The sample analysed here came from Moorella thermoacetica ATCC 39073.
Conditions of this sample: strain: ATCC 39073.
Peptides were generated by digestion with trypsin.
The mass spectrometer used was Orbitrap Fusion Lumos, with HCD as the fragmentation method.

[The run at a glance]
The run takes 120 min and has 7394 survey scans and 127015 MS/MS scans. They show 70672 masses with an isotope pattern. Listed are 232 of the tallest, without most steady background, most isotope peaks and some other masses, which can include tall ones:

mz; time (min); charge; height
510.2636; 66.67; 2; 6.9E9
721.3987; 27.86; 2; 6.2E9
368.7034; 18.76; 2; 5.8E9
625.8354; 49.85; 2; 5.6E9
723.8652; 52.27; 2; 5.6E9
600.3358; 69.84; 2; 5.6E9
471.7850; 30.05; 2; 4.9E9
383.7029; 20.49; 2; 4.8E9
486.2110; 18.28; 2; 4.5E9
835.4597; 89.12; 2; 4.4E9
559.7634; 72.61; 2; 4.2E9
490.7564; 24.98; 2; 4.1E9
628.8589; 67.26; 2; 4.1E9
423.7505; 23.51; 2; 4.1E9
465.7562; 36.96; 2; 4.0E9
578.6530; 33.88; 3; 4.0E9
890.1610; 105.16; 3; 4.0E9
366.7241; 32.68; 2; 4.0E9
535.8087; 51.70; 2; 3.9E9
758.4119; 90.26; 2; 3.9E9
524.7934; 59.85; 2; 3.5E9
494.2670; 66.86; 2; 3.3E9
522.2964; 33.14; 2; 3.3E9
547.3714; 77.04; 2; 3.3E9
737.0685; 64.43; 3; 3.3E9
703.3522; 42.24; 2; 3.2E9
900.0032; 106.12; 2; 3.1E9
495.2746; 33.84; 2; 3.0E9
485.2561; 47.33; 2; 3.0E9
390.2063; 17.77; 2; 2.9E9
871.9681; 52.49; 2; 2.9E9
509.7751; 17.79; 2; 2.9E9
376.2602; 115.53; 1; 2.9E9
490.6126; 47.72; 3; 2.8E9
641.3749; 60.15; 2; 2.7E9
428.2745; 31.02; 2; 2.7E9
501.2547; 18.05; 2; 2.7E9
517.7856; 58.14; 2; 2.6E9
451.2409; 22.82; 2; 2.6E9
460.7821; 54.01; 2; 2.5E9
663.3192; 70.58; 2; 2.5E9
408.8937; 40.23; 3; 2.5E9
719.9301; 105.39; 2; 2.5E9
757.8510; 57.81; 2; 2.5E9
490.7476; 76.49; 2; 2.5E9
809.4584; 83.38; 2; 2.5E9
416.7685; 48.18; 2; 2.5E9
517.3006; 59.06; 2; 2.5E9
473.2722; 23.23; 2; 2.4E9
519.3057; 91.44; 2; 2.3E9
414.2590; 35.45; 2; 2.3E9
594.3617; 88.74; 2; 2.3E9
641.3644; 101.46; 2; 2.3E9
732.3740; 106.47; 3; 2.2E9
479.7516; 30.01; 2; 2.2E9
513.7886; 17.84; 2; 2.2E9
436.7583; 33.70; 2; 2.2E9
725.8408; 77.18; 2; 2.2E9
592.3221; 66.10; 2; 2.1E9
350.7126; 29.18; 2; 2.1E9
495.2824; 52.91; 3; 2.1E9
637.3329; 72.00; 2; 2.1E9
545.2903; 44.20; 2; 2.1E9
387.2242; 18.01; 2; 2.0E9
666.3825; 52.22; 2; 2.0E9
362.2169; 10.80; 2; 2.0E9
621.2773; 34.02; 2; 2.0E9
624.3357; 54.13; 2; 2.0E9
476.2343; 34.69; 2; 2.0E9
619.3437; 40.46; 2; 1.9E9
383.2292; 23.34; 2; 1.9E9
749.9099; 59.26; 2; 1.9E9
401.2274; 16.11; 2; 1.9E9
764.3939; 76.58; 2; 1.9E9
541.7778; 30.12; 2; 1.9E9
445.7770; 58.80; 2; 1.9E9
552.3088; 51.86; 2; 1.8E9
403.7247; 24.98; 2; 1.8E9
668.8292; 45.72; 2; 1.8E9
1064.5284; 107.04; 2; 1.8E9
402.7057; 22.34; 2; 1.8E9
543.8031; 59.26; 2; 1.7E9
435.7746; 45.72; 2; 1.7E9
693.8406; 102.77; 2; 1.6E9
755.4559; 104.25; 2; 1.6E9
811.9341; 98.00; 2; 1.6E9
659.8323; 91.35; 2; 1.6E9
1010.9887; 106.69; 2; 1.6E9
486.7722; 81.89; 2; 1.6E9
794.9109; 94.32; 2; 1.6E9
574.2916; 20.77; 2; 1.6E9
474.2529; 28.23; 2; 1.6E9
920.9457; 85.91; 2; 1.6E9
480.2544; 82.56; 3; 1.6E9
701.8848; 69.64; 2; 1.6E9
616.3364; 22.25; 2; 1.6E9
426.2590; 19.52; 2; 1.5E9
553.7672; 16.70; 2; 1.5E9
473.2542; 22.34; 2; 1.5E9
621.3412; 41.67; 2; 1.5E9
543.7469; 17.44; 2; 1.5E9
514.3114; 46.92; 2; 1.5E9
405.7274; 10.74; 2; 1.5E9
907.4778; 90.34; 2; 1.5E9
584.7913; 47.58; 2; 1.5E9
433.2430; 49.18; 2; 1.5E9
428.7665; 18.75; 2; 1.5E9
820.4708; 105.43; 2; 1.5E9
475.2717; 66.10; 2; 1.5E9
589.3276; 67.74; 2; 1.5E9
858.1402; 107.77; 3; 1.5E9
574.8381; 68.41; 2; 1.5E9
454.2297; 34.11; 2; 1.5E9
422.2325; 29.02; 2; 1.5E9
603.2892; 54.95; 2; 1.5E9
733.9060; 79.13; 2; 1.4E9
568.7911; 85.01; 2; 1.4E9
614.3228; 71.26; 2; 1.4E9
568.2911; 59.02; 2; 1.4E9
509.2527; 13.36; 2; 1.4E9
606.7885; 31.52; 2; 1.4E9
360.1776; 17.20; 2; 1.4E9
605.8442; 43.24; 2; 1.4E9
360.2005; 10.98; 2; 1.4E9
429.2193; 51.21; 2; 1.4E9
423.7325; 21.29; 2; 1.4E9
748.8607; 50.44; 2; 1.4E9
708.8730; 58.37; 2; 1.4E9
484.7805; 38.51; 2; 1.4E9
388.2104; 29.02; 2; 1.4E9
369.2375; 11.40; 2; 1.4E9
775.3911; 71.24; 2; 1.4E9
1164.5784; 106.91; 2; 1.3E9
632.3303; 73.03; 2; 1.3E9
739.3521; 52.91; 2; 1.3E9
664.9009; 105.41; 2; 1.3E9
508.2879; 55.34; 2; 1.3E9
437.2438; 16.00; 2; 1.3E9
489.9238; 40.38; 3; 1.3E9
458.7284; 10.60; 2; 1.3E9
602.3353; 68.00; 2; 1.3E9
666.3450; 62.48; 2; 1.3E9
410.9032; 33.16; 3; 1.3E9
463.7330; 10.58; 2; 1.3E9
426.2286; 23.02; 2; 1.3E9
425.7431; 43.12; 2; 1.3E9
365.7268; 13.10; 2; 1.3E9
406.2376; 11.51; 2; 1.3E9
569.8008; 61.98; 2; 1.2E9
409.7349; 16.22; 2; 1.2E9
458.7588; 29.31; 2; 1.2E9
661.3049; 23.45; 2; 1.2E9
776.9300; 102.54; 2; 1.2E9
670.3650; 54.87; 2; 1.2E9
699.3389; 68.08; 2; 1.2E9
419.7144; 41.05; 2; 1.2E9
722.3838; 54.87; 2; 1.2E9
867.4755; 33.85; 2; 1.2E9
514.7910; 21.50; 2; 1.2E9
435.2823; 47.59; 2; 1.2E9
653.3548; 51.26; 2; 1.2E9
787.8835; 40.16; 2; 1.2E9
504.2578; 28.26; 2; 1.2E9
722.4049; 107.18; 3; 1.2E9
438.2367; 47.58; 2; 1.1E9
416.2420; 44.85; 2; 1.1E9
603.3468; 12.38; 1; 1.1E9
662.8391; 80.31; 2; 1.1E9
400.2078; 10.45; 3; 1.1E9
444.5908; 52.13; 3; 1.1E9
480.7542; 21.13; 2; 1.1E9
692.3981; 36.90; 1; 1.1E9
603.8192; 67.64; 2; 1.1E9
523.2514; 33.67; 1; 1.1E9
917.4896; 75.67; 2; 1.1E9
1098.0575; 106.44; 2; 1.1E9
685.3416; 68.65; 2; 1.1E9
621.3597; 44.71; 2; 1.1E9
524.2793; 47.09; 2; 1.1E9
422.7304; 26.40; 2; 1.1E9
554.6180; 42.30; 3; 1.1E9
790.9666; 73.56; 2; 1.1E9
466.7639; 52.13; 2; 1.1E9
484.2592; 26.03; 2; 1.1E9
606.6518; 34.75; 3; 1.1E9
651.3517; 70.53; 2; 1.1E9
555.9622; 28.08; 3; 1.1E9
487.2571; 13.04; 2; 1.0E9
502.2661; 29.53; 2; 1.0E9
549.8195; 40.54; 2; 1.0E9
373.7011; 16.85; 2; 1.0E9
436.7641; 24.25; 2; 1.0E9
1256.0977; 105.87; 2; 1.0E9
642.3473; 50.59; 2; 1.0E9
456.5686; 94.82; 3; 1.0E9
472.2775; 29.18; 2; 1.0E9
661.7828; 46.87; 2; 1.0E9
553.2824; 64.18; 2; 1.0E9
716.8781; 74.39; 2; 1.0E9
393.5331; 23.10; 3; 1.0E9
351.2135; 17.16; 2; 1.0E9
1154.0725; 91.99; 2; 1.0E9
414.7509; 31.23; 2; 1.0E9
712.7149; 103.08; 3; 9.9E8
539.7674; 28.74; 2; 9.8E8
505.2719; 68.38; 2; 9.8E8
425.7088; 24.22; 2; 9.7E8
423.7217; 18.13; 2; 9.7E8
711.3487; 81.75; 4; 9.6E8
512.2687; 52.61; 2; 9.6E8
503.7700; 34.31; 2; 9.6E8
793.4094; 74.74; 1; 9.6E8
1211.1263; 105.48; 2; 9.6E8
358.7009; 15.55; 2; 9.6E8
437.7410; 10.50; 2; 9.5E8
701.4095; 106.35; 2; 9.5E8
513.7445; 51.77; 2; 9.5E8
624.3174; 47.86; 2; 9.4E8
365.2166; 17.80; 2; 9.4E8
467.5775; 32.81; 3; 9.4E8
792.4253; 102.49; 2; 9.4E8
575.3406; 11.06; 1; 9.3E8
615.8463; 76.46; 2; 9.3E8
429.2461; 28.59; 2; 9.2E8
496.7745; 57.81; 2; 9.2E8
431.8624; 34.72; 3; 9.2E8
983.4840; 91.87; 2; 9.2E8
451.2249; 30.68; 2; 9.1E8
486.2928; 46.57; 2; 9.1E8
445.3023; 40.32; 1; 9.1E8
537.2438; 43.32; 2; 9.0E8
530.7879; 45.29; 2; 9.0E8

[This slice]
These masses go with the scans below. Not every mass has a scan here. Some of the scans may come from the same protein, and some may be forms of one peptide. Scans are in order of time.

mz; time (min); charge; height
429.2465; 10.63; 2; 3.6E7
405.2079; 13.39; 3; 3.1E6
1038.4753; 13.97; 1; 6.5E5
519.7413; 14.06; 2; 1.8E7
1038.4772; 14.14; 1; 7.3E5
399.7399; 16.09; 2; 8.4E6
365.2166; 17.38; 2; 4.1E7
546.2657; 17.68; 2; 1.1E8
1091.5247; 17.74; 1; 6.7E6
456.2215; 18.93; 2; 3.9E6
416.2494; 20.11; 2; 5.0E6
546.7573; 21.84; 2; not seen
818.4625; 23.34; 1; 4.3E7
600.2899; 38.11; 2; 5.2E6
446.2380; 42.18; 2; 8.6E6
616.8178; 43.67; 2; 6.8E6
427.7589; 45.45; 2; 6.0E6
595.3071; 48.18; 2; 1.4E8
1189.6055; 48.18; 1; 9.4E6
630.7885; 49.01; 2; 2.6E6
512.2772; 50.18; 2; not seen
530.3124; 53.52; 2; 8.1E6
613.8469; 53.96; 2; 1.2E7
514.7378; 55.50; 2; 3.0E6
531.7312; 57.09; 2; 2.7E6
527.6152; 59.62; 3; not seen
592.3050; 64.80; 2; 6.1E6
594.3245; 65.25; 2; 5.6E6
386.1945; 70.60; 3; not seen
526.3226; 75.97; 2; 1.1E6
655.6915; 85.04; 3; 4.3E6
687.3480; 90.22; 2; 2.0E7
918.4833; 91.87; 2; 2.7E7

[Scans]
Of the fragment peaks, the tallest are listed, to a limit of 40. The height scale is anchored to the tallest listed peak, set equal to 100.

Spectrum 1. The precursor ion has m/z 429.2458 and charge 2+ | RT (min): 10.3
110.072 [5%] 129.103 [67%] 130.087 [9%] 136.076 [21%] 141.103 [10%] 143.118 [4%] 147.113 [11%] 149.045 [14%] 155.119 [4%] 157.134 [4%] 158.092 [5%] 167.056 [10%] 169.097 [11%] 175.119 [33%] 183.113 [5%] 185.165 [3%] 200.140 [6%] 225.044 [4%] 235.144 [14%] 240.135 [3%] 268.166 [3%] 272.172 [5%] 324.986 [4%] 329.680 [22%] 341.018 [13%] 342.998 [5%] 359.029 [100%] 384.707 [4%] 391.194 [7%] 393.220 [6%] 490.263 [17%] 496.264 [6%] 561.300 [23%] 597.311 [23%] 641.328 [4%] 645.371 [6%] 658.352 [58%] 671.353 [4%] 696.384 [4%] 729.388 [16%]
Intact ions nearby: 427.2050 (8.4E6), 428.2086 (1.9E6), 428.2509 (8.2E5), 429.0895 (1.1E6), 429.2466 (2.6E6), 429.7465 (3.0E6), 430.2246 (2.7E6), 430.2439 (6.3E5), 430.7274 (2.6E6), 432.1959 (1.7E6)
Ion assignments: 658.352 (y(6)) | 175.119 (y(1)) | 561.300 (y(5)) | 329.680 (y(6) 2+) | 490.263 (y(4)) | 729.388 (y(7)) | 391.194 (y(3)) | 200.140 (b(2)) | 158.092 (y(1)-NH3) | 183.113 (b(2)-NH3) | 641.328 (y(6)-NH3) | 240.135 (internal APA) | 268.166 (internal PAV)
Likeliest peptide: KAPAVSER
Confidence in the match: 0.99
Protein: Uncharacterized protein (Moth_1773, Q2RHL5)

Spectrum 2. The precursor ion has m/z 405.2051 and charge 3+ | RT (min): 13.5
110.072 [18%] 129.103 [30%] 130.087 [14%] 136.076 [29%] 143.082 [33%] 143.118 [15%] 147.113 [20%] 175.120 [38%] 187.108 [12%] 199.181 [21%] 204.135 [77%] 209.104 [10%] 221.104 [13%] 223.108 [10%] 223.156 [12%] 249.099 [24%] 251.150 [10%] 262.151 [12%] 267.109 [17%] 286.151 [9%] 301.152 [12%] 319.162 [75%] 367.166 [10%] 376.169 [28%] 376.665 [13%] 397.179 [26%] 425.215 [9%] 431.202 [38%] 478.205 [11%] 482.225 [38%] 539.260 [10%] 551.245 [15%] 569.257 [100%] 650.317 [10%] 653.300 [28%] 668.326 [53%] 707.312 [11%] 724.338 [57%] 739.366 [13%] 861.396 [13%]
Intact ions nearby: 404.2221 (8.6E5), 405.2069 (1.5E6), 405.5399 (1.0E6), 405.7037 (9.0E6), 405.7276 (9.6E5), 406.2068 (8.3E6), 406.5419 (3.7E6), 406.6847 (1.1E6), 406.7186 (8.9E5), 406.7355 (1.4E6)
Ion assignments: 204.135 (y(2)) | 129.103 (y(1)-H2O) | 147.113 (y(1)) | 110.072 (imm H) | 130.087 (y(1)-NH3) | 187.108 (y(2)-NH3)
Likeliest peptide: LAETC(cam)ANHLGK
Confidence in the match: 0.60
Protein: Single-stranded DNA-binding protein (Moth_0129, Q2RM71), if the peptide is right

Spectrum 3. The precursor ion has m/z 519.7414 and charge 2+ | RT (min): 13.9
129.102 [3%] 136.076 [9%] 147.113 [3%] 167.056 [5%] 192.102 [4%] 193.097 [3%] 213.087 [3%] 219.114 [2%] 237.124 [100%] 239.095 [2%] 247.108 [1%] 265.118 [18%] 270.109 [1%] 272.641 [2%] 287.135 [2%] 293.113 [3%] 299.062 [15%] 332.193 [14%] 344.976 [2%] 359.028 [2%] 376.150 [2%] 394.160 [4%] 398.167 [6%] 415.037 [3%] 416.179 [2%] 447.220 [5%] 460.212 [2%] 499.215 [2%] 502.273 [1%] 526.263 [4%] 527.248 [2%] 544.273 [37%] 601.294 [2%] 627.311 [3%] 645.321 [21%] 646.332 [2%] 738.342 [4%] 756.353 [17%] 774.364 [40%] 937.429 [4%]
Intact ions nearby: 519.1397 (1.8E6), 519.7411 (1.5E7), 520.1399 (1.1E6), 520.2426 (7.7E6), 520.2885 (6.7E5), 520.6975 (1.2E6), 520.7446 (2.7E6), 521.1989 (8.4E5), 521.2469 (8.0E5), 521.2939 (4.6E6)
Ion assignments: 237.124 (a(2)) | 774.364 (y(7)) | 544.273 (y(5)) | 645.321 (y(6)) | 265.118 (b(2)) | 756.353 (y(7)-H2O) | 332.193 (y(3)) | 136.076 (imm Y) | 398.167 (internal PDGQ) | 447.220 (y(4)) | 394.160 (b(3)) | 526.263 (y(5)-H2O) | 937.429 (y(8)) | 213.087 (internal PD) | 293.113 (internal YE) | 627.311 (y(6)-H2O) | 147.113 (y(1)) | 129.102 (y(1)-H2O) | 527.248 (y(5)-NH3) | 272.641 (y(5) 2+) | 460.212 (y(8)-H2O 2+) | 376.150 (b(3)-H2O) | 247.108 (b(2)-H2O) | 270.109 (internal PDG)
Likeliest peptide: TYETPDGQK
Confidence in the match: 0.99
Protein: Single-stranded DNA-binding protein (Moth_0129, Q2RM71)

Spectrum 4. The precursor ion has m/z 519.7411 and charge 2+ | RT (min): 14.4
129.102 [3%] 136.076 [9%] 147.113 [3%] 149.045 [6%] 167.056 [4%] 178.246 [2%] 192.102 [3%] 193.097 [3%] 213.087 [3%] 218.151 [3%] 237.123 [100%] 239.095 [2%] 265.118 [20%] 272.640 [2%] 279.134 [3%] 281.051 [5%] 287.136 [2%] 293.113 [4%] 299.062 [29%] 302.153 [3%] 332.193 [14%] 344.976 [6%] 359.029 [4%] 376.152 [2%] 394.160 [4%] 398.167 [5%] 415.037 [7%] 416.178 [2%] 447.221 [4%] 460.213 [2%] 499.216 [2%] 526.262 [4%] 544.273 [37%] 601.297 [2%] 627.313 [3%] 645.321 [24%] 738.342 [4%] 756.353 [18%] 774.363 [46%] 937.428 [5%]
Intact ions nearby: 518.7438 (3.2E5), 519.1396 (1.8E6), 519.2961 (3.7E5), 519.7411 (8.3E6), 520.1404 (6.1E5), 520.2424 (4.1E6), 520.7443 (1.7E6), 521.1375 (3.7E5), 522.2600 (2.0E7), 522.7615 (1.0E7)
Same precursor as scan 3 and at about the same time. The peaks in common include scan 3's y(1), y(3), y(4), y(5), y(5) 2+, y(6), y(7) and y(8).
Ion assignments: 237.123 (a(2)) | 774.363 (y(7)) | 544.273 (y(5)) | 645.321 (y(6)) | 265.118 (b(2)) | 756.353 (y(7)-H2O) | 332.193 (y(3)) | 136.076 (imm Y) | 937.428 (y(8)) | 398.167 (internal PDGQ) | 526.262 (y(5)-H2O) | 394.160 (b(3)) | 447.221 (y(4)) | 293.113 (internal YE) | 147.113 (y(1)) | 213.087 (internal PD) | 129.102 (y(1)-H2O) | 627.313 (y(6)-H2O) | 272.640 (y(5) 2+) | 460.213 (y(8)-H2O 2+) | 376.152 (b(3)-H2O)
Likeliest peptide: TYETPDGQK
Confidence in the match: 0.99
Protein: Single-stranded DNA-binding protein (Moth_0129, Q2RM71)

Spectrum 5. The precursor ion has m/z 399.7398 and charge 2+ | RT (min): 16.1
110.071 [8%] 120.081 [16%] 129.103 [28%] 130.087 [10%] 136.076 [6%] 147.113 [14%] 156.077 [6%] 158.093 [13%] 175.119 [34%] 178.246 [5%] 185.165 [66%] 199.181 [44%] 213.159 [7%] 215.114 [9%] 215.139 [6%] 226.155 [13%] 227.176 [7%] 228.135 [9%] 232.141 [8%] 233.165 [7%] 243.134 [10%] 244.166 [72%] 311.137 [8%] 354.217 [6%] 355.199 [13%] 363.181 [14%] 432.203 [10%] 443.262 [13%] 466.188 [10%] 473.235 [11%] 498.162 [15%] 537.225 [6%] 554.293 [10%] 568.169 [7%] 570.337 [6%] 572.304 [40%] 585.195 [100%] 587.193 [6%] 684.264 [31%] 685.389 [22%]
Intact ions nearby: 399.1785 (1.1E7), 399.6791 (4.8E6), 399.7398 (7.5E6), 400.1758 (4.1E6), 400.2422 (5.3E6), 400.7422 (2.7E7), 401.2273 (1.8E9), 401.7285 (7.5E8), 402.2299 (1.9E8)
Ion assignments: 244.166 (y(2)) | 199.181 (a(2)) | 572.304 (y(5)) | 129.103 (y(1)-H2O) | 685.389 (y(6)) | 147.113 (y(1)) | 226.155 (y(2)-H2O) | 355.199 (y(3)-NH3) | 443.262 (y(4)) | 130.087 (y(1)-NH3) | 554.293 (y(5)-H2O) | 227.176 (b(2))
Likeliest peptide: LLEAQPK
Confidence in the match: 0.99
Protein: Membrane protein FdrA (Moth_2121, Q2RGM6)

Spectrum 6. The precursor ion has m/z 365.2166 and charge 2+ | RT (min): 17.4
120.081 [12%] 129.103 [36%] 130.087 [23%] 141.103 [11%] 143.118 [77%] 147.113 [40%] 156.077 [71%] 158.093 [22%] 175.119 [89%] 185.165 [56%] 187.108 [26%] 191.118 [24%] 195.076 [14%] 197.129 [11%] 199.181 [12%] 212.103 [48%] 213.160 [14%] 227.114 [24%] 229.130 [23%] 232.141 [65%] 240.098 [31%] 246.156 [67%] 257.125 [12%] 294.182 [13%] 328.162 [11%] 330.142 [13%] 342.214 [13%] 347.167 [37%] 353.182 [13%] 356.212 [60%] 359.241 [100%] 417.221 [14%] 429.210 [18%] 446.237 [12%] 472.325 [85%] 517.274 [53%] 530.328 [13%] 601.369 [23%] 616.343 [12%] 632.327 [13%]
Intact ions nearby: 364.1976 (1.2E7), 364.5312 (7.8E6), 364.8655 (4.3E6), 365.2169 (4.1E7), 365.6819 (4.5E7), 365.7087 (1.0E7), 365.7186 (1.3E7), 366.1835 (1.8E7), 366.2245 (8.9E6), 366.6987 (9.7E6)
Ion assignments: 175.119 (y(1)) | 232.141 (y(2)) | 356.212 (precursor-H2O 2+) | 185.165 (a(2)) | 517.274 (y(5)) | 347.167 (y(3)) | 158.093 (y(1)-NH3) | 429.210 (y(4)-NH3) | 213.160 (b(2)) | 330.142 (y(3)-NH3) | 446.237 (y(4)) | 616.343 (y(6))
Likeliest peptide: LVAVDGR
Confidence in the match: 0.99
Protein: Single-stranded DNA-binding protein (Moth_0129, Q2RM71)

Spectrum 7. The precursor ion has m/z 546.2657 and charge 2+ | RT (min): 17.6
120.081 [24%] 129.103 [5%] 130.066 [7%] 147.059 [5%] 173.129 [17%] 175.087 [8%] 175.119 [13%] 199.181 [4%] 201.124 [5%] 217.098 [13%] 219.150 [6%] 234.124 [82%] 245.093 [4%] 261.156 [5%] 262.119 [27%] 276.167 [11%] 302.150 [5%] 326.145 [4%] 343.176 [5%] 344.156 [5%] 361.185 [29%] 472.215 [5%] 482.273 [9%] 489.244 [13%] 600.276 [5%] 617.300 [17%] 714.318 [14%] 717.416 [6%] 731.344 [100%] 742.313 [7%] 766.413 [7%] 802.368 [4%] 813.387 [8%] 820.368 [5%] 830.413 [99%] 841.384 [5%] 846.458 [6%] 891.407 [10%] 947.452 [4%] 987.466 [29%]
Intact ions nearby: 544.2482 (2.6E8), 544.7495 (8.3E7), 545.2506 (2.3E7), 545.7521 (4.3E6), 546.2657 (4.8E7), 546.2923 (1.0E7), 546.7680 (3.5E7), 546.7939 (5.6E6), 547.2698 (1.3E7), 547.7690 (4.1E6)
Ion assignments: 731.344 (b(6)) | 830.413 (y(7)) | 234.124 (a(2)) | 361.185 (b(3)) | 262.119 (b(2)) | 120.081 (imm F) | 617.300 (y(5)) | 714.318 (b(6)-NH3) | 489.244 (y(4)) | 175.119 (y(1)) | 813.387 (y(7)-NH3) | 600.276 (y(5)-NH3) | 472.215 (y(4)-NH3) | 343.176 (b(3)-H2O) | 344.156 (b(3)-NH3) | 245.093 (b(2)-NH3)
Likeliest peptide: NFVNQQGER
Confidence in the match: 0.99
Protein: Single-stranded DNA-binding protein (Moth_0129, Q2RM71)

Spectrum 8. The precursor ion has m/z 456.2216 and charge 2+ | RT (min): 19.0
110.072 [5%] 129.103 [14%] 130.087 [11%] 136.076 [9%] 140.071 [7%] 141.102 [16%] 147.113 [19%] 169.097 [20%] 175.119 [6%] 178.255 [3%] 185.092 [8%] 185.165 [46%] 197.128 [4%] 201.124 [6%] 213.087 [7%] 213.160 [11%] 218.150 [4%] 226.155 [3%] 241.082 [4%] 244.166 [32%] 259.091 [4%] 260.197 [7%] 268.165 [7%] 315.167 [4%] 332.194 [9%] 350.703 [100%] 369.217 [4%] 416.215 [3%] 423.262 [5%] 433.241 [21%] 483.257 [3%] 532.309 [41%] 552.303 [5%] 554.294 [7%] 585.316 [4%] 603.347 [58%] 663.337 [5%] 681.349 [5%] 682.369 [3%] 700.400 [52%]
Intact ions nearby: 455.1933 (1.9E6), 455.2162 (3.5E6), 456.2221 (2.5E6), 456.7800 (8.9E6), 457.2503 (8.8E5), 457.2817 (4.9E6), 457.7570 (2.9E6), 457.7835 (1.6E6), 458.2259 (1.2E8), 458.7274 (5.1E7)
Ion assignments: 147.113 (y(1)) | 129.103 (y(1)-H2O) | 130.087 (y(1)-NH3) | 136.076 (imm Y) | 213.087 (b(2)-H2O) | 260.197 (y(2)) | 423.262 (y(3)) | 552.303 (y(4)) | 681.349 (y(5)) | 663.337 (y(5)-H2O)
Likeliest peptide: ETEEYIK
Confidence in the match: 0.90
Protein: Uncharacterized protein (Moth_1773, Q2RHL5)

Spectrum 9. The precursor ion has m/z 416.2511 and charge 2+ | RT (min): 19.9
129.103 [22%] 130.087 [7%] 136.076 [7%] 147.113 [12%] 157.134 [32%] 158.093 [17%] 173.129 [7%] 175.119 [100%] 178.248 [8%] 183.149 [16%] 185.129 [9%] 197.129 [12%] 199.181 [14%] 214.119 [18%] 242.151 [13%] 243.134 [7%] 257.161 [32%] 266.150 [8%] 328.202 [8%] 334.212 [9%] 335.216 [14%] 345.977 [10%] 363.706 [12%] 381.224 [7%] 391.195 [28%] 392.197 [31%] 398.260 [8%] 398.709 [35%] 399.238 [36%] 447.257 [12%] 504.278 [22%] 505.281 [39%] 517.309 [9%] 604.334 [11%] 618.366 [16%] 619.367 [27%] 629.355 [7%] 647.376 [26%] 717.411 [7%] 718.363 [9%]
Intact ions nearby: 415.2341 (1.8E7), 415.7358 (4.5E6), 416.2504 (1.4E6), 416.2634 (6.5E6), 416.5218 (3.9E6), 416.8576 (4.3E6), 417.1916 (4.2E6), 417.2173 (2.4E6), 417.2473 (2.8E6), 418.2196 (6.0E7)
Ion assignments: 257.161 (y(2)-H2O) | 157.134 (a(2)) | 647.376 (y(6)) | 129.103 (y(1)-H2O) | 147.113 (y(1)) | 447.257 (y(4)) | 185.129 (b(2)) | 130.087 (y(1)-NH3) | 629.355 (y(6)-H2O)
Likeliest peptide: ALSITAQK
Confidence in the match: 0.45
Protein: Type II secretion system protein GspF domain-containing protein (Moth_0336, Q2RLL9), if the peptide is right

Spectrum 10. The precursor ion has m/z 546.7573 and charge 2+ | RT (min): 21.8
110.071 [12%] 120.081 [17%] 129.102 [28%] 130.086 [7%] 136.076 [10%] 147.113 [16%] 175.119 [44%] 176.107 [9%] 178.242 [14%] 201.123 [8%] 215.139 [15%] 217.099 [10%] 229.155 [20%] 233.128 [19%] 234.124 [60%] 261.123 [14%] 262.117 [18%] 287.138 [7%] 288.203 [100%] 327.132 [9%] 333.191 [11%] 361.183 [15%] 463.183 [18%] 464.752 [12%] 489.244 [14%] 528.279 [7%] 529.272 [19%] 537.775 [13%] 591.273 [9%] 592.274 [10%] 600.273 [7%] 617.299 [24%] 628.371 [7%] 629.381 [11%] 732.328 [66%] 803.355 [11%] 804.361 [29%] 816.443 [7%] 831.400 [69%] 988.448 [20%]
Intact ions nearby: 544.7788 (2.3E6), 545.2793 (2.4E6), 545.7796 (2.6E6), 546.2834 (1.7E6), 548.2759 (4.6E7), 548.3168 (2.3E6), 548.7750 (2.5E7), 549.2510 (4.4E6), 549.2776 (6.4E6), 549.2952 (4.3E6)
Relative to scan 7, the neutral mass is about 0.98 Da heavier. The peaks in common include scan 7's b(2), b(3), y(1), y(4) and y(5). Moved by the same mass: scan 7's b(6) to 732.328, y(7) to 831.400.
Ion assignments: 831.400 (y(7)) | 732.328 (b(6)) | 234.124 (a(2)) | 175.119 (y(1)) | 617.299 (y(5)) | 262.117 (b(2)) | 120.081 (imm F) | 361.183 (b(3)) | 489.244 (y(4)) | 333.191 (a(3)) | 287.138 (y(2)-NH3) | 600.273 (y(5)-NH3)
Likeliest peptide: NFVN(deam)QQGER
Confidence in the match: 0.99
Protein: Single-stranded DNA-binding protein (Moth_0129, Q2RM71)

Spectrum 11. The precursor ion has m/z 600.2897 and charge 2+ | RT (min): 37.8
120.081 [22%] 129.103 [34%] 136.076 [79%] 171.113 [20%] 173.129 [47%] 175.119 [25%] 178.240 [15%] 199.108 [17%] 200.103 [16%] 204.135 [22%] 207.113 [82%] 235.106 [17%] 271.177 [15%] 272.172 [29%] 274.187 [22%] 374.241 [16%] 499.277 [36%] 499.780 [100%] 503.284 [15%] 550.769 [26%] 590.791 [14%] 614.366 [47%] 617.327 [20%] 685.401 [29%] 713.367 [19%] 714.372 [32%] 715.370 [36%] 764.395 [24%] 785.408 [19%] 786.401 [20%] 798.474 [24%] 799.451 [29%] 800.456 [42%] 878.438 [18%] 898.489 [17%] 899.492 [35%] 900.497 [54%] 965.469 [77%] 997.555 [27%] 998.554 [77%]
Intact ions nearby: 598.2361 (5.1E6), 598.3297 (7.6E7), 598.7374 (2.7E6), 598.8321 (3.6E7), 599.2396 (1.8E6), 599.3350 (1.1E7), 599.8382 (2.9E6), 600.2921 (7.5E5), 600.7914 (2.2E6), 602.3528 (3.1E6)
Ion assignments: 207.113 (a(2)) | 136.076 (imm Y) | 965.469 (y(9)) | 129.103 (y(1)-H2O) | 764.395 (y(7)) | 120.081 (imm F) | 204.135 (y(2)) | 617.327 (y(6)) | 878.438 (y(8)) | 235.106 (b(2)) | 374.241 (y(4)) | 503.284 (y(5))
Likeliest peptide: AYSNFNEGLGK
Confidence in the match: 0.99
Protein: Membrane protein FdrA (Moth_2121, Q2RGM6)

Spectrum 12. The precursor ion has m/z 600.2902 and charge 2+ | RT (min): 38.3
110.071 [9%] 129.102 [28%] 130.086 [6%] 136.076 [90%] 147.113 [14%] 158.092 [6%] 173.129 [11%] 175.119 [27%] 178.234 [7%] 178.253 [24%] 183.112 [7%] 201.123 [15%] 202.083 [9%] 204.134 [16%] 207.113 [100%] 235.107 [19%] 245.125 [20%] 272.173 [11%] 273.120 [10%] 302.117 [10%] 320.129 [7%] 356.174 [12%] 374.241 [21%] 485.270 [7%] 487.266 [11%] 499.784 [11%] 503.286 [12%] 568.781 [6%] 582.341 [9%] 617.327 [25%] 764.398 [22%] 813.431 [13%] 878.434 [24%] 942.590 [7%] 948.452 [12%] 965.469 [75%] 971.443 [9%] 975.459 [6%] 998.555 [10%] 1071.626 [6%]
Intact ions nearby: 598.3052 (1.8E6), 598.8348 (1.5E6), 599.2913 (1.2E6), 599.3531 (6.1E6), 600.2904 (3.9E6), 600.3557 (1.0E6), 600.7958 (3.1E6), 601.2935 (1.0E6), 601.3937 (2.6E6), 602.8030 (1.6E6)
The same precursor as scan 11 and at about the same time. Recurring here: scan 11's b(2), y(2), y(4), y(5), y(6), y(7), y(8) and y(9).
Ion assignments: 207.113 (a(2)) | 136.076 (imm Y) | 965.469 (y(9)) | 129.102 (y(1)-H2O) | 617.327 (y(6)) | 878.434 (y(8)) | 764.398 (y(7)) | 374.241 (y(4)) | 235.107 (b(2)) | 204.134 (y(2)) | 147.113 (y(1)) | 503.286 (y(5)) | 948.452 (y(9)-NH3) | 202.083 (internal SN) | 485.270 (y(5)-H2O) | 130.086 (y(1)-NH3)
Likeliest peptide: AYSNFNEGLGK
Confidence in the match: 0.99
Protein: Membrane protein FdrA (Moth_2121, Q2RGM6)

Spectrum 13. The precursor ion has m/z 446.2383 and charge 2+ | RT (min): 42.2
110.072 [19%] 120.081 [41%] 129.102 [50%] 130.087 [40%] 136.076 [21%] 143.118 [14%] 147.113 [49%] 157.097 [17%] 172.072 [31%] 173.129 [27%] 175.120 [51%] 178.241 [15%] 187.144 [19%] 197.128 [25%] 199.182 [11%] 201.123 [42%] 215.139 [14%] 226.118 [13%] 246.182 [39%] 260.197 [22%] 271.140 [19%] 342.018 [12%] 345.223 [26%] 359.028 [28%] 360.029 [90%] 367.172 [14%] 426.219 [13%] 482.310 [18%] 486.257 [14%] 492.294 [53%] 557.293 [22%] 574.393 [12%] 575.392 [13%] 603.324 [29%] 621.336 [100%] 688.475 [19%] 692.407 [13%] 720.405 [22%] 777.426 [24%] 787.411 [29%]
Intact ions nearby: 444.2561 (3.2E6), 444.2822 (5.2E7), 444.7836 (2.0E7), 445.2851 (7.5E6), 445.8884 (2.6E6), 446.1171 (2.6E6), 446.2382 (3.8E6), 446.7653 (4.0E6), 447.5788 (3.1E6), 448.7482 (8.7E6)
Ion assignments: 621.336 (y(5)) | 492.294 (y(4)) | 175.120 (y(1)) | 120.081 (imm F) | 172.072 (b(2)) | 603.324 (y(5)-H2O) | 345.223 (y(3)) | 777.426 (y(7)) | 720.405 (y(6)) | 271.140 (b(3))
Likeliest peptide: NGVEFGIR
Confidence in the match: 0.99
Protein: Membrane protein FdrA (Moth_2121, Q2RGM6)

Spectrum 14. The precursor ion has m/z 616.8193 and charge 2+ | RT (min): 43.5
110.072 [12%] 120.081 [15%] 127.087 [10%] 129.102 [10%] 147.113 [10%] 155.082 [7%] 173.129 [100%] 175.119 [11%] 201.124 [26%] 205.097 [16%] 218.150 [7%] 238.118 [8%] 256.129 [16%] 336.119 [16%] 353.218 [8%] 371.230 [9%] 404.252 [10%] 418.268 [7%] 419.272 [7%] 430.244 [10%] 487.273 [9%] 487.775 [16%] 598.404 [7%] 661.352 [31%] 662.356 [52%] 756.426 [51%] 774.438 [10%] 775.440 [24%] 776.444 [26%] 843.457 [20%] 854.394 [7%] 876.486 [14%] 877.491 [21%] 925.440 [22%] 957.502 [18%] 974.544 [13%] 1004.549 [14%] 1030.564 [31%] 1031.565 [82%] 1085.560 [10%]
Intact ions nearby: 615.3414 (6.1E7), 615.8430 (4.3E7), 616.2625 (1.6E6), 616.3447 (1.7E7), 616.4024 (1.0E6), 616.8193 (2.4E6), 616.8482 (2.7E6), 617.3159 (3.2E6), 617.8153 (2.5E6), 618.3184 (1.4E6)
Ion assignments: 756.426 (y(6)) | 843.457 (y(7)) | 957.502 (y(8)) | 205.097 (b(2)) | 120.081 (imm F) | 175.119 (y(1)) | 1085.560 (y(10))
Likeliest peptide: FGANSPEIIER
Confidence in the match: 0.99
Protein: Membrane protein FdrA (Moth_2121, Q2RGM6)

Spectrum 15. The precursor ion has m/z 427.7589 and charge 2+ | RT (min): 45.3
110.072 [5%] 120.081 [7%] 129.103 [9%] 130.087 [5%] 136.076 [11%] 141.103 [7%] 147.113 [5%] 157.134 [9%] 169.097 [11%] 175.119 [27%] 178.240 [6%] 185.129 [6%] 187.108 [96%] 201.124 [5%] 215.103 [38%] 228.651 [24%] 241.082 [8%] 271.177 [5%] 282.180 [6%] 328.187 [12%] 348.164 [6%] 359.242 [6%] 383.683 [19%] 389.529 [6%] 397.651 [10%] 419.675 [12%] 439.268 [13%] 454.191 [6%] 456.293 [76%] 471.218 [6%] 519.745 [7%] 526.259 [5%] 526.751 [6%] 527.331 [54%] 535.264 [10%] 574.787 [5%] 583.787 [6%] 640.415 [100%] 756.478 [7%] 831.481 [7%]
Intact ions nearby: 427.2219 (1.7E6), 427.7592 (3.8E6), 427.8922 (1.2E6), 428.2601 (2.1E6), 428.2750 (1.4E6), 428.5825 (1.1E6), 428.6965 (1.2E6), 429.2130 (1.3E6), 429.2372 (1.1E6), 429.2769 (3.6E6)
Ion assignments: 640.415 (y(6)) | 187.108 (a(2)) | 456.293 (y(4)) | 527.331 (y(5)) | 215.103 (b(2)) | 175.119 (y(1)) | 228.651 (y(4) 2+) | 439.268 (y(4)-NH3) | 328.187 (b(3)) | 169.097 (internal AP) | 157.134 (internal LA-CO) | 141.103 (internal AP-CO) | 359.242 (y(3)) | 185.129 (internal LA) | 282.180 (internal LAP) | 271.177 (y(2)-NH3)
Likeliest peptide: DVLAPALR
Confidence in the match: 0.99
Protein: Membrane protein FdrA (Moth_2121, Q2RGM6)

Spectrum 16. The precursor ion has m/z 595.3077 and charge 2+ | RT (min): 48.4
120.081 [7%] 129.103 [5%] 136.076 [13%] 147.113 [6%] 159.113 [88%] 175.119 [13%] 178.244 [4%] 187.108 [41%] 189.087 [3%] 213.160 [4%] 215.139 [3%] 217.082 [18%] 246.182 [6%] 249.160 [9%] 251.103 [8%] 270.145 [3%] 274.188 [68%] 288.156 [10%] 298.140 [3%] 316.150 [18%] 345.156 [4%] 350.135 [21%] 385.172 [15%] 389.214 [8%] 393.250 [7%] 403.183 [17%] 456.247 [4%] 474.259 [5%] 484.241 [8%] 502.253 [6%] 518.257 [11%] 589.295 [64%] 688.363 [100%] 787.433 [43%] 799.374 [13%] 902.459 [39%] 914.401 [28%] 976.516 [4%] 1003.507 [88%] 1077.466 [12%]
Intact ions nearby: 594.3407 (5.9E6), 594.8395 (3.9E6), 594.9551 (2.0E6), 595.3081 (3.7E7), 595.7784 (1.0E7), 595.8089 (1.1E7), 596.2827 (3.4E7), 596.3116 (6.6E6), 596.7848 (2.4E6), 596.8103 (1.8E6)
Ion assignments: 688.363 (y(6)) | 1003.507 (y(9)) | 159.113 (a(2)) | 274.188 (y(2)) | 589.295 (y(5)) | 787.433 (y(7)) | 187.108 (b(2)) | 902.459 (y(8)) | 316.150 (internal VTD) | 217.082 (internal TD) | 403.183 (b(4)) | 385.172 (b(4)-H2O) | 175.119 (y(1)) | 518.257 (y(4)) | 288.156 (b(3)) | 484.241 (b(5)-H2O) | 389.214 (y(3)) | 502.253 (b(5)) | 474.259 (a(5)) | 189.087 (internal TD-CO) | 298.140 (internal VTD-H2O) | 270.145 (b(3)-H2O)
Likeliest peptide: SVTDVVAEDVR
Confidence in the match: 0.99
Protein: Single-stranded DNA-binding protein (Moth_0129, Q2RM71)

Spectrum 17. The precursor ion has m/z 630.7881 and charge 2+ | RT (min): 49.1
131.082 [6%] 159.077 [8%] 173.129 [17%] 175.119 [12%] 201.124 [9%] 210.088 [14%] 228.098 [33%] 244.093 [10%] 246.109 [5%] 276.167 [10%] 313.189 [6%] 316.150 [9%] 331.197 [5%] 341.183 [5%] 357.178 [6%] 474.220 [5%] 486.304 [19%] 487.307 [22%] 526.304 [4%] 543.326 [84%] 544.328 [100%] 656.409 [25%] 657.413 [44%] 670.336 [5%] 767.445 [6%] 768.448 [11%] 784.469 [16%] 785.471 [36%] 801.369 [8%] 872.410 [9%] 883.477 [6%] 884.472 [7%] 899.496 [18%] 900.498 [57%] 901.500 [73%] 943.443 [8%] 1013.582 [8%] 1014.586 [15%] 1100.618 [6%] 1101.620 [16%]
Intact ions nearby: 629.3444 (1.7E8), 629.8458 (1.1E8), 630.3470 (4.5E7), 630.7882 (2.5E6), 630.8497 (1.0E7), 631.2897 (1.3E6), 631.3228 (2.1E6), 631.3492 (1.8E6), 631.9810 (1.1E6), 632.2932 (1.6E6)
Ion assignments: 175.119 (y(1)) | 872.410 (y(7)) | 943.443 (y(8)) | 801.369 (y(6)) | 670.336 (y(5))
Likeliest peptide: STEAAMNFAYR
Confidence in the match: 0.90
Protein: Uncharacterized protein (Moth_1773, Q2RHL5)

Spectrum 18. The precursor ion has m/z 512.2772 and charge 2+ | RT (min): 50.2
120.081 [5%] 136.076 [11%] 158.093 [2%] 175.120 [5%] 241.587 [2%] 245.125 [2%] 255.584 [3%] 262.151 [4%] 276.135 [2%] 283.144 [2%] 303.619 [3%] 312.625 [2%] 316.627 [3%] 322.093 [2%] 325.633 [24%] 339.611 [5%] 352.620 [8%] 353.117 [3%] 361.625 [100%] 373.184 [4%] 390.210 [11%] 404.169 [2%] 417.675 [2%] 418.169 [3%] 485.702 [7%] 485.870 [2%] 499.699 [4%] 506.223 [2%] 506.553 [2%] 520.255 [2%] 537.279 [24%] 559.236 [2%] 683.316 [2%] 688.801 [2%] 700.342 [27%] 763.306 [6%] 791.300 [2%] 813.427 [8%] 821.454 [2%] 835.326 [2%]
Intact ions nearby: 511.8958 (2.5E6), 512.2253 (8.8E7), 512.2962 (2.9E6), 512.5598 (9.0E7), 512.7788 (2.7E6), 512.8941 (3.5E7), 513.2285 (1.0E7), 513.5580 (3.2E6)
Ion assignments: 120.081 (imm F) | 175.120 (y(1)) | 821.454 (y(7)) | 158.093 (y(1)-NH3)
Likeliest peptide: TTFTLAVDR
Confidence in the match: 0.45
Protein: Single-stranded DNA-binding protein (Moth_0129, Q2RM71), if the peptide is right

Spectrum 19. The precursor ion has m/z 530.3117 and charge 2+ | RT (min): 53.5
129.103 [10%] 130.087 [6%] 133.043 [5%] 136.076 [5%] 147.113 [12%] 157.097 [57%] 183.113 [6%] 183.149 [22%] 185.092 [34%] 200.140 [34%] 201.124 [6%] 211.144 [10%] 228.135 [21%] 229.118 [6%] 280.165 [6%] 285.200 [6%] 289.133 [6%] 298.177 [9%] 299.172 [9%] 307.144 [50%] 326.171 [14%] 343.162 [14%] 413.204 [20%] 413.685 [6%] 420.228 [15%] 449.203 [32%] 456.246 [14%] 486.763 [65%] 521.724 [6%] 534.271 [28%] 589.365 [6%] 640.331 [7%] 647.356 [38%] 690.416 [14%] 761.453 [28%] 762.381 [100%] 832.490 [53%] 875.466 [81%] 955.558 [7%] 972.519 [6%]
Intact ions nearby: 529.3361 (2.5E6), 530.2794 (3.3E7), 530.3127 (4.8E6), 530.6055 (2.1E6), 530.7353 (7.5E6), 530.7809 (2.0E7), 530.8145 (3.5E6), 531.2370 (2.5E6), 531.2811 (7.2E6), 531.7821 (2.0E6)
Ion assignments: 832.490 (y(8)) | 200.140 (a(2)) | 761.453 (y(7)) | 228.135 (b(2)) | 690.416 (y(6)) | 299.172 (b(3)) | 589.365 (y(5))
Likeliest peptide: NLAATSLLTR
Confidence in the match: 0.90
Protein: Membrane protein FdrA (Moth_2121, Q2RGM6)
Probable co-eluting peptide: SPLDINIC(cam)K (2+), giving 147.113 (y(1)) | 185.092 (b(2)) | 298.177 (b(3)) | 307.144 (y(2)) | 413.204 (b(4)) | 420.228 (y(3)) | 534.271 (y(4)) | 640.331 (b(6)) | 647.356 (y(5)) | 762.381 (y(6)) | 875.466 (y(7)) | 972.519 (y(8))

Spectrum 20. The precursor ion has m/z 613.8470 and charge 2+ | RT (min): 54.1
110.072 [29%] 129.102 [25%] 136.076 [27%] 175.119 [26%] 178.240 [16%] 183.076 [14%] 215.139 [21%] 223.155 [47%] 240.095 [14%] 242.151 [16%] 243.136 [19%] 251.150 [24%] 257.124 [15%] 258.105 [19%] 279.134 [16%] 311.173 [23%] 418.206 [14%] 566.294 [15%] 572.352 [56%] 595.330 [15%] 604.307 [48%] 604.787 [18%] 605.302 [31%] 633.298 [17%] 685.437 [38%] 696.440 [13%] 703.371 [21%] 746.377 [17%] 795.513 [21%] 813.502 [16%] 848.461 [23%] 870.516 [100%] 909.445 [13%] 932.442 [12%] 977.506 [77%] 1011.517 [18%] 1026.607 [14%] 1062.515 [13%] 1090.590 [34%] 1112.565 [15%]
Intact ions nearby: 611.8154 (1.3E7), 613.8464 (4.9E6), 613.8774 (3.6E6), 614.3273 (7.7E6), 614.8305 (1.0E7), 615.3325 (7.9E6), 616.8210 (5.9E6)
Ion assignments: 870.516 (y(9)) | 572.352 (y(6)) | 685.437 (y(7)) | 175.119 (y(1)) | 258.105 (b(3)) | 242.151 (internal IGA) | 813.502 (y(8)) | 1026.607 (y(11)) | 183.076 (b(2)-H2O) | 240.095 (b(3)-H2O)
Likeliest peptide: EAGVGQIGAGLVR
Confidence in the match: 0.99
Protein: Membrane protein FdrA (Moth_2121, Q2RGM6)
Probable co-eluting peptide: VDHTLPGPDMAVSVEGGR (3+), giving 418.206 (y(4)) | 566.294 (b(5)) | 604.307 (y(6)) | 703.371 (y(7))

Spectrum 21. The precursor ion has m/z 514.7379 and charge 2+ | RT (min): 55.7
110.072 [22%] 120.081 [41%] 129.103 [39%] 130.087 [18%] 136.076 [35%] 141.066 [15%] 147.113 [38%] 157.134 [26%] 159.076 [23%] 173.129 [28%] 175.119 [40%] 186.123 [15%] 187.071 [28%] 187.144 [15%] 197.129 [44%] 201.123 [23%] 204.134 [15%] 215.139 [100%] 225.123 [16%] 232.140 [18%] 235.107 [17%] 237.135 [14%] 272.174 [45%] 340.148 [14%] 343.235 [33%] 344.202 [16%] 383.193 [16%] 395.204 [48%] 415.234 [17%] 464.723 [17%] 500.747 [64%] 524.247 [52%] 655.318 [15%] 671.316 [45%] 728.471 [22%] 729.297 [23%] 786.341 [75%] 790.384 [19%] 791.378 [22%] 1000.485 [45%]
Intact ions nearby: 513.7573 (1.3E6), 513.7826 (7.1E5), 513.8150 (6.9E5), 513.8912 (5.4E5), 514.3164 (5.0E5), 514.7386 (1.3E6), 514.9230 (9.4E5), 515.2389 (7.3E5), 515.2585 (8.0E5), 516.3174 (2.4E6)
Ion assignments: 215.139 (a(2)) | 786.341 (y(6)) | 524.247 (y(4)) | 395.204 (y(3)) | 671.316 (y(5)) | 120.081 (imm F) | 175.119 (y(1)) | 136.076 (imm Y) | 232.140 (y(2)) | 225.123 (b(2)-H2O) | 340.148 (b(3)-H2O)
Likeliest peptide: ELDFEYGR
Confidence in the match: 0.99
Protein: Type II secretion system protein GspF domain-containing protein (Moth_0336, Q2RLL9)

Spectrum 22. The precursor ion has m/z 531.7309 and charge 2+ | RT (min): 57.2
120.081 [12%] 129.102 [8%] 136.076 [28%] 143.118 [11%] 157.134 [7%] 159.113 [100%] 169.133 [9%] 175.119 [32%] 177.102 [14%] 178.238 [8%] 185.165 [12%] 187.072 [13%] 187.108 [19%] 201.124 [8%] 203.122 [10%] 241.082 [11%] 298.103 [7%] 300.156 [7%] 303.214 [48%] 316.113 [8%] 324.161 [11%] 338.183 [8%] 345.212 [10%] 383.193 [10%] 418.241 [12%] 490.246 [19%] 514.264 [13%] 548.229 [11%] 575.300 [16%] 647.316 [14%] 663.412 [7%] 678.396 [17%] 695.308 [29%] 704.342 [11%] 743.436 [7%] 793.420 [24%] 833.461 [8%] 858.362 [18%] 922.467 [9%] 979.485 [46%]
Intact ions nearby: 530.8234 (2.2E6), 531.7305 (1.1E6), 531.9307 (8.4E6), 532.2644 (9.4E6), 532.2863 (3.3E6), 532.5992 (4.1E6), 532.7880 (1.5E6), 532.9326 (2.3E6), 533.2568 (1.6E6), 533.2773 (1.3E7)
Ion assignments: 175.119 (y(1)) | 695.308 (y(5)) | 136.076 (imm Y) | 858.362 (y(6)) | 177.102 (a(2)) | 120.081 (imm F) | 548.229 (y(4))
Likeliest peptide: GFYFEEDR
Confidence in the match: 0.99
Protein: 4Fe-4S ferredoxin, iron-sulfur binding protein (Moth_1774, Q2RHL4)

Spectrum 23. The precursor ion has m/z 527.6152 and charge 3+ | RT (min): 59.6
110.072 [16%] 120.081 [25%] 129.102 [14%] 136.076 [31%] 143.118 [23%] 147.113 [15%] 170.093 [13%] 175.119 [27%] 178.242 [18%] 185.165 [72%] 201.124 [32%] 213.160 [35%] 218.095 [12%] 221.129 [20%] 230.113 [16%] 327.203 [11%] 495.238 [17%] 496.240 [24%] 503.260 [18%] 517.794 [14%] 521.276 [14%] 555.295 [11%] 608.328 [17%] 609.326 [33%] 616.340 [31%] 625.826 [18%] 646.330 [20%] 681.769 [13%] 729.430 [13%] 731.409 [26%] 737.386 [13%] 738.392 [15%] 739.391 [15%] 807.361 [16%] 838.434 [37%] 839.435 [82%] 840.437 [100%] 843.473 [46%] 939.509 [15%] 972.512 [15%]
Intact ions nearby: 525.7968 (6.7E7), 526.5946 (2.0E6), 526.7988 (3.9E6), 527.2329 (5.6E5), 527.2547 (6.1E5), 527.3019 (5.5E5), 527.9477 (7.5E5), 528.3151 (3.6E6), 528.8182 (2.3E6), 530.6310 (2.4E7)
Ion assignments: 609.326 (b(5)) | 616.340 (y(5)-H2O) | 731.409 (y(6)) | 503.260 (y(4)-H2O) | 110.072 (imm H) | 972.512 (y(9)) | 147.113 (y(1)) | 129.102 (y(1)-H2O) | 521.276 (y(4)) | 218.095 (a(2)) | 555.295 (y(10) 2+)
Likeliest peptide: NMILHSGPPITWSK
Confidence in the match: 0.90
Protein: Membrane protein FdrA (Moth_2121, Q2RGM6)

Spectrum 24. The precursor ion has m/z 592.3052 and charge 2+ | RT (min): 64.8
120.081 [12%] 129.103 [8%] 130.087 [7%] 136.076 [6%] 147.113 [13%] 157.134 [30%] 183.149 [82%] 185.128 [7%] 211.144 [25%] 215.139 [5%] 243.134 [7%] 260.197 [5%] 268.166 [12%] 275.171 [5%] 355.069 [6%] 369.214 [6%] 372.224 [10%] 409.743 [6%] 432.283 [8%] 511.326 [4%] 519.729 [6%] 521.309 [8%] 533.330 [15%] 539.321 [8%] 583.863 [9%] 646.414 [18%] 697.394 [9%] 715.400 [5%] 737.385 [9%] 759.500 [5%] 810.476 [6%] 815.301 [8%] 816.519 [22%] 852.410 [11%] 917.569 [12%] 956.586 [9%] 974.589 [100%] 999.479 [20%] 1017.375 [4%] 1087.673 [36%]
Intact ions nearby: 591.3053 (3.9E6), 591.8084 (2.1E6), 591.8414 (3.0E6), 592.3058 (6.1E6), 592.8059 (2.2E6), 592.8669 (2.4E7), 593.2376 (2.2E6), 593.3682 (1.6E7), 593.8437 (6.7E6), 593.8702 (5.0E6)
Ion assignments: 157.134 (a(2)) | 999.479 (y(8)) | 147.113 (y(1)) | 120.081 (imm F) | 852.410 (y(7)) | 737.385 (y(6)) | 129.103 (y(1)-H2O) | 521.309 (y(4)) | 185.128 (b(2)) | 130.087 (y(1)-NH3) | 275.171 (y(2))
Likeliest peptide: AIFDSEFVQK
Confidence in the match: 0.99
Protein: Uncharacterized protein (Moth_1773, Q2RHL5)

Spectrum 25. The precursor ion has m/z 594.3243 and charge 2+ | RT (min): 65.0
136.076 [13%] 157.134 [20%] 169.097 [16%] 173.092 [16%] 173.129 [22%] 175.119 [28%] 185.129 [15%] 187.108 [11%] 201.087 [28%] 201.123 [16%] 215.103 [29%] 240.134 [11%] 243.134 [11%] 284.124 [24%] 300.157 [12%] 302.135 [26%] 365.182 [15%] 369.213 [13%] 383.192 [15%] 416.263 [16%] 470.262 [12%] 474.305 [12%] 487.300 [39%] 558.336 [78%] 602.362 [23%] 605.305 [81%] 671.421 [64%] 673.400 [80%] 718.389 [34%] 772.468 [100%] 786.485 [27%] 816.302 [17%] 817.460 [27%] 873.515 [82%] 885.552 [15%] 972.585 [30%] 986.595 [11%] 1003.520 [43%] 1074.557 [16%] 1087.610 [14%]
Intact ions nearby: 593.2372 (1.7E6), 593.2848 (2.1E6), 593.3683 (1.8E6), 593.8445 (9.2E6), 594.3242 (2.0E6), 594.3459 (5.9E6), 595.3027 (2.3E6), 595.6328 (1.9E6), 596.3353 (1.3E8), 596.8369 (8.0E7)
Ion assignments: 605.305 (y(5)) | 1003.520 (y(9)) | 718.389 (y(6)) | 175.119 (y(1)) | 817.460 (y(7)) | 157.134 (a(2)) | 1074.557 (y(10)) | 185.129 (b(2)) | 470.262 (b(5))
Likeliest peptide: LAGEVIPGFER
Confidence in the match: 0.99
Protein: Membrane protein FdrA (Moth_2121, Q2RGM6)
Probable co-eluting peptide: VDSLTLAAAVAR (2+), giving 215.103 (b(2)) | 302.135 (b(3)) | 416.263 (y(4)) | 487.300 (y(5)) | 558.336 (y(6)) | 671.421 (y(7)) | 772.468 (y(8)) | 885.552 (y(9)) | 972.585 (y(10)) | 1087.610 (y(11))

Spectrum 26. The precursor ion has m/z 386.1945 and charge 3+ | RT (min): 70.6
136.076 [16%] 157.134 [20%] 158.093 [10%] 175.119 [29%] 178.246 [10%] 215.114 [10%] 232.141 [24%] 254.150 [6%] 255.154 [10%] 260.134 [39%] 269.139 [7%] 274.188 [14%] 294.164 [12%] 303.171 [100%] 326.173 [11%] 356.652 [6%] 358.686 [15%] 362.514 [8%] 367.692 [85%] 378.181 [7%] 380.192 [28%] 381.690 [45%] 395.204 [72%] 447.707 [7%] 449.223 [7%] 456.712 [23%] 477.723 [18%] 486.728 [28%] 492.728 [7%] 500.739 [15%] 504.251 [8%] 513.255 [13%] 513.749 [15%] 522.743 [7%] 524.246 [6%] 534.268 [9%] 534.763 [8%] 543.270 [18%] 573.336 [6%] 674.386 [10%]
Against scan 21, this peptide measures about 128.10 Da heavier. The peaks in common include scan 21's y(1), y(2), y(3) and y(4).
Ion assignments: 395.204 (y(3)) | 381.690 (b(6) 2+) | 175.119 (y(1)) | 380.192 (precursor-H2O 3+) | 232.141 (y(2)) | 136.076 (imm Y) | 215.114 (y(2)-NH3) | 158.093 (y(1)-NH3) | 378.181 (y(3)-NH3) | 524.246 (y(4))
Likeliest peptide: KELDFEYGR
Confidence in the match: 0.98
Protein: Type II secretion system protein GspF domain-containing protein (Moth_0336, Q2RLL9)

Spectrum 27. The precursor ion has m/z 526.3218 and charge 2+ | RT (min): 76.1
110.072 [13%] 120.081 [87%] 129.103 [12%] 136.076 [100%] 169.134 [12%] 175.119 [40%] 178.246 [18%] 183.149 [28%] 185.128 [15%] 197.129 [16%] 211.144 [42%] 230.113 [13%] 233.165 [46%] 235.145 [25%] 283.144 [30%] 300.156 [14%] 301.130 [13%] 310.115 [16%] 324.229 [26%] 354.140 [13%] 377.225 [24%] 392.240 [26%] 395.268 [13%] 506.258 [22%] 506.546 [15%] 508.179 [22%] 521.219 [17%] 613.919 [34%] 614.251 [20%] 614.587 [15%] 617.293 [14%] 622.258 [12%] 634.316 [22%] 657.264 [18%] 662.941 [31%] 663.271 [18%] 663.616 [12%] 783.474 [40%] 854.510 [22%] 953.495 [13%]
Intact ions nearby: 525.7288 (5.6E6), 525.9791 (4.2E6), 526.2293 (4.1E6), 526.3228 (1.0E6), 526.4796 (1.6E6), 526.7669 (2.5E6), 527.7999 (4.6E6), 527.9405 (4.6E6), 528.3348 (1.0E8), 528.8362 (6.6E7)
Ion assignments: 175.119 (y(1)) | 783.474 (y(7)) | 392.240 (y(7) 2+) | 854.510 (y(8)) | 197.129 (b(2)) | 169.134 (a(2))
Likeliest peptide: VPAPLGDILR with an M+1 precursor
Confidence in the match: 0.60
Protein: Type II secretion system protein GspF domain-containing protein (Moth_0336, Q2RLL9), if the peptide is right

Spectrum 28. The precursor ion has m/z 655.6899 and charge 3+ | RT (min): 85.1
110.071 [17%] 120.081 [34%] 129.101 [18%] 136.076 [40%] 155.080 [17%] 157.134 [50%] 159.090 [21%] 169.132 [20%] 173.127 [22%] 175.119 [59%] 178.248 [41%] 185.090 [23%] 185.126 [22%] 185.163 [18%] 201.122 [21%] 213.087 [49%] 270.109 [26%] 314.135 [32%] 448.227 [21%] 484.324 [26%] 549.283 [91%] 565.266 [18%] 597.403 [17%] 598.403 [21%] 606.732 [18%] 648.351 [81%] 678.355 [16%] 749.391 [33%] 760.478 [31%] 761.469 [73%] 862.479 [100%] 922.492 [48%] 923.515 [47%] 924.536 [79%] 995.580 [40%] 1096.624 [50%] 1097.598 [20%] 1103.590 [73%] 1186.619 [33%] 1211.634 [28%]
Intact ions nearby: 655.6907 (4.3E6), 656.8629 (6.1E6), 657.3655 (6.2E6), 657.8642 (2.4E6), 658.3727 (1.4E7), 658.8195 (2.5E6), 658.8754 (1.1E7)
Ion assignments: 862.479 (b(9)) | 549.283 (y(5)) | 648.351 (y(6)) | 1103.590 (b(12)) | 175.119 (y(1)) | 157.134 (a(2)) | 1186.619 (b(13)-H2O) | 749.391 (b(8)) | 185.126 (b(2)) | 448.227 (y(4)) | 110.071 (imm H)
Likeliest peptide: AILDAAHGIPGSTLVTAMAR
Confidence in the match: 0.90
Protein: Membrane protein FdrA (Moth_2121, Q2RGM6)

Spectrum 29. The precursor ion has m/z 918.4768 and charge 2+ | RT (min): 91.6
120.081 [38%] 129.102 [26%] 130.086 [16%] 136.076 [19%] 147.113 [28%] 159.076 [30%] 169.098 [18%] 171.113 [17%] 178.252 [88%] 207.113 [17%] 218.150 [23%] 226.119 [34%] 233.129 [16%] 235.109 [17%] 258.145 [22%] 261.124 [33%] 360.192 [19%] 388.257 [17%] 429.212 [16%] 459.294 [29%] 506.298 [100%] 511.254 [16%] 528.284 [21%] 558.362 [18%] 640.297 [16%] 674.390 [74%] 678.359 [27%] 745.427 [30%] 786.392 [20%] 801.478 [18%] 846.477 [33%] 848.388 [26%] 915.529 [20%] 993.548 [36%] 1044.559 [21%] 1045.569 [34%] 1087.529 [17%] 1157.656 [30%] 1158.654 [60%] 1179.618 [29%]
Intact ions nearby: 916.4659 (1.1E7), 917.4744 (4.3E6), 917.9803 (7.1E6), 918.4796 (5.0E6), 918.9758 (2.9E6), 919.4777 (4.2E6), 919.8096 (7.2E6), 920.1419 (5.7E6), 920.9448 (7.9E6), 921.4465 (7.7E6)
Ion assignments: 506.298 (y(4)) | 674.390 (y(6)) | 120.081 (imm F) | 993.548 (y(9)) | 226.119 (b(3)-H2O) | 846.477 (y(8)) | 261.124 (internal PY) | 745.427 (y(7)) | 1179.618 (y(10)) | 147.113 (y(1)) | 129.102 (y(1)-H2O) | 258.145 (internal SGL) | 528.284 (b(6)) | 360.192 (internal PYV) | 136.076 (imm Y) | 169.098 (b(2)-H2O) | 171.113 (internal GL) | 511.254 (b(6)-NH3) | 640.297 (b(7)-NH3) | 130.086 (y(1)-NH3) | 429.212 (internal PAPY) | 233.129 (internal PY-CO)
Likeliest peptide: VSGLGNEWFTAPAPYVK
Confidence in the match: 0.90
Protein: Membrane protein FdrA (Moth_2121, Q2RGM6)

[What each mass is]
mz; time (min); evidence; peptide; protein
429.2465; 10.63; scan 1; KAPAVSER; Uncharacterized protein (Q2RHL5)
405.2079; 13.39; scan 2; LAETC(cam)ANHLGK (uncertain); Single-stranded DNA-binding protein (Q2RM71), if the peptide is right
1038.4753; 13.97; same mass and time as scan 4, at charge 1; TYETPDGQK; Single-stranded DNA-binding protein (Q2RM71)
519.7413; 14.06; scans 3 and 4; TYETPDGQK; Single-stranded DNA-binding protein (Q2RM71)
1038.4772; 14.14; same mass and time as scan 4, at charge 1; TYETPDGQK; Single-stranded DNA-binding protein (Q2RM71)
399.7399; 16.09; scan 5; LLEAQPK; Membrane protein FdrA (Q2RGM6)
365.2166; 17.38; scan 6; LVAVDGR; Single-stranded DNA-binding protein (Q2RM71)
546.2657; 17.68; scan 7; NFVNQQGER; Single-stranded DNA-binding protein (Q2RM71)
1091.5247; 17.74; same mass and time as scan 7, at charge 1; NFVNQQGER; Single-stranded DNA-binding protein (Q2RM71)
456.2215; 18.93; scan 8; ETEEYIK; Uncharacterized protein (Q2RHL5)
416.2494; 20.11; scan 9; ALSITAQK (only a guess); Type II secretion system protein GspF domain-containing protein (Q2RLL9), if the peptide is right
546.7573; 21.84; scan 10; NFVN(deam)QQGER; Single-stranded DNA-binding protein (Q2RM71)
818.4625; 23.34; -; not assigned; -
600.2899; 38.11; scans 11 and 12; AYSNFNEGLGK; Membrane protein FdrA (Q2RGM6)
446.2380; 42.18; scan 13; NGVEFGIR; Membrane protein FdrA (Q2RGM6)
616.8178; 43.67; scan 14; FGANSPEIIER; Membrane protein FdrA (Q2RGM6)
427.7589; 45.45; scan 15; DVLAPALR; Membrane protein FdrA (Q2RGM6)
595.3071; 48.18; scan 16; SVTDVVAEDVR; Single-stranded DNA-binding protein (Q2RM71)
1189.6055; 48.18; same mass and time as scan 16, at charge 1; SVTDVVAEDVR; Single-stranded DNA-binding protein (Q2RM71)
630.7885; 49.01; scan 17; STEAAMNFAYR; Uncharacterized protein (Q2RHL5)
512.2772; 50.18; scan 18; TTFTLAVDR (only a guess); Single-stranded DNA-binding protein (Q2RM71), if the peptide is right
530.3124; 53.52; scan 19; NLAATSLLTR; Membrane protein FdrA (Q2RGM6)
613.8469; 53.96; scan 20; EAGVGQIGAGLVR; Membrane protein FdrA (Q2RGM6)
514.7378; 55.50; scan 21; ELDFEYGR; Type II secretion system protein GspF domain-containing protein (Q2RLL9)
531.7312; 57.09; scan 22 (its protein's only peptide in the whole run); GFYFEEDR; 4Fe-4S ferredoxin, iron-sulfur binding protein (Q2RHL4) (rests on one peptide)
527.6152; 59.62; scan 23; NMILHSGPPITWSK; Membrane protein FdrA (Q2RGM6)
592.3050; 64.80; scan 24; AIFDSEFVQK; Uncharacterized protein (Q2RHL5)
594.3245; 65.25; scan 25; LAGEVIPGFER; Membrane protein FdrA (Q2RGM6)
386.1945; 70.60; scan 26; KELDFEYGR; Type II secretion system protein GspF domain-containing protein (Q2RLL9)
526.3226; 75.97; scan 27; VPAPLGDILR with an M+1 precursor (uncertain); Type II secretion system protein GspF domain-containing protein (Q2RLL9), if the peptide is right
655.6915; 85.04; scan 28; AILDAAHGIPGSTLVTAMAR; Membrane protein FdrA (Q2RGM6)
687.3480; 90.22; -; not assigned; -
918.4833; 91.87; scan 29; VSGLGNEWFTAPAPYVK; Membrane protein FdrA (Q2RGM6)

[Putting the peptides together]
- Scans 1, 8, 17 and 24: 4 peptides of Uncharacterized protein (Moth_1773, Q2RHL5). These scans cover residues 129-135, 230-239, 409-419 and 449-456 of its 480 residues.
- Scans 3, 4, 6, 7, 10 and 16: 4 peptides of Single-stranded DNA-binding protein (Moth_0129, Q2RM71). These scans cover residues 36-44, 70-76, 81-89 and 91-101 of its 154 residues. Scans 2 and 18 may belong here too.
- Scans 5, 11, 12, 13, 14, 15, 19, 20, 23, 25, 28 and 29: 11 peptides of Membrane protein FdrA (Moth_2121, Q2RGM6). These scans cover residues 73-79, 85-109, 179-189, 193-203, 209-216, 245-254, 293-337 and 440-452 of its 470 residues.
- Scans 21 and 26: 2 peptides of Type II secretion system protein GspF domain-containing protein (Moth_0336, Q2RLL9). These scans cover residues 204-212 of its 316 residues. Scans 9 and 27 may belong here too.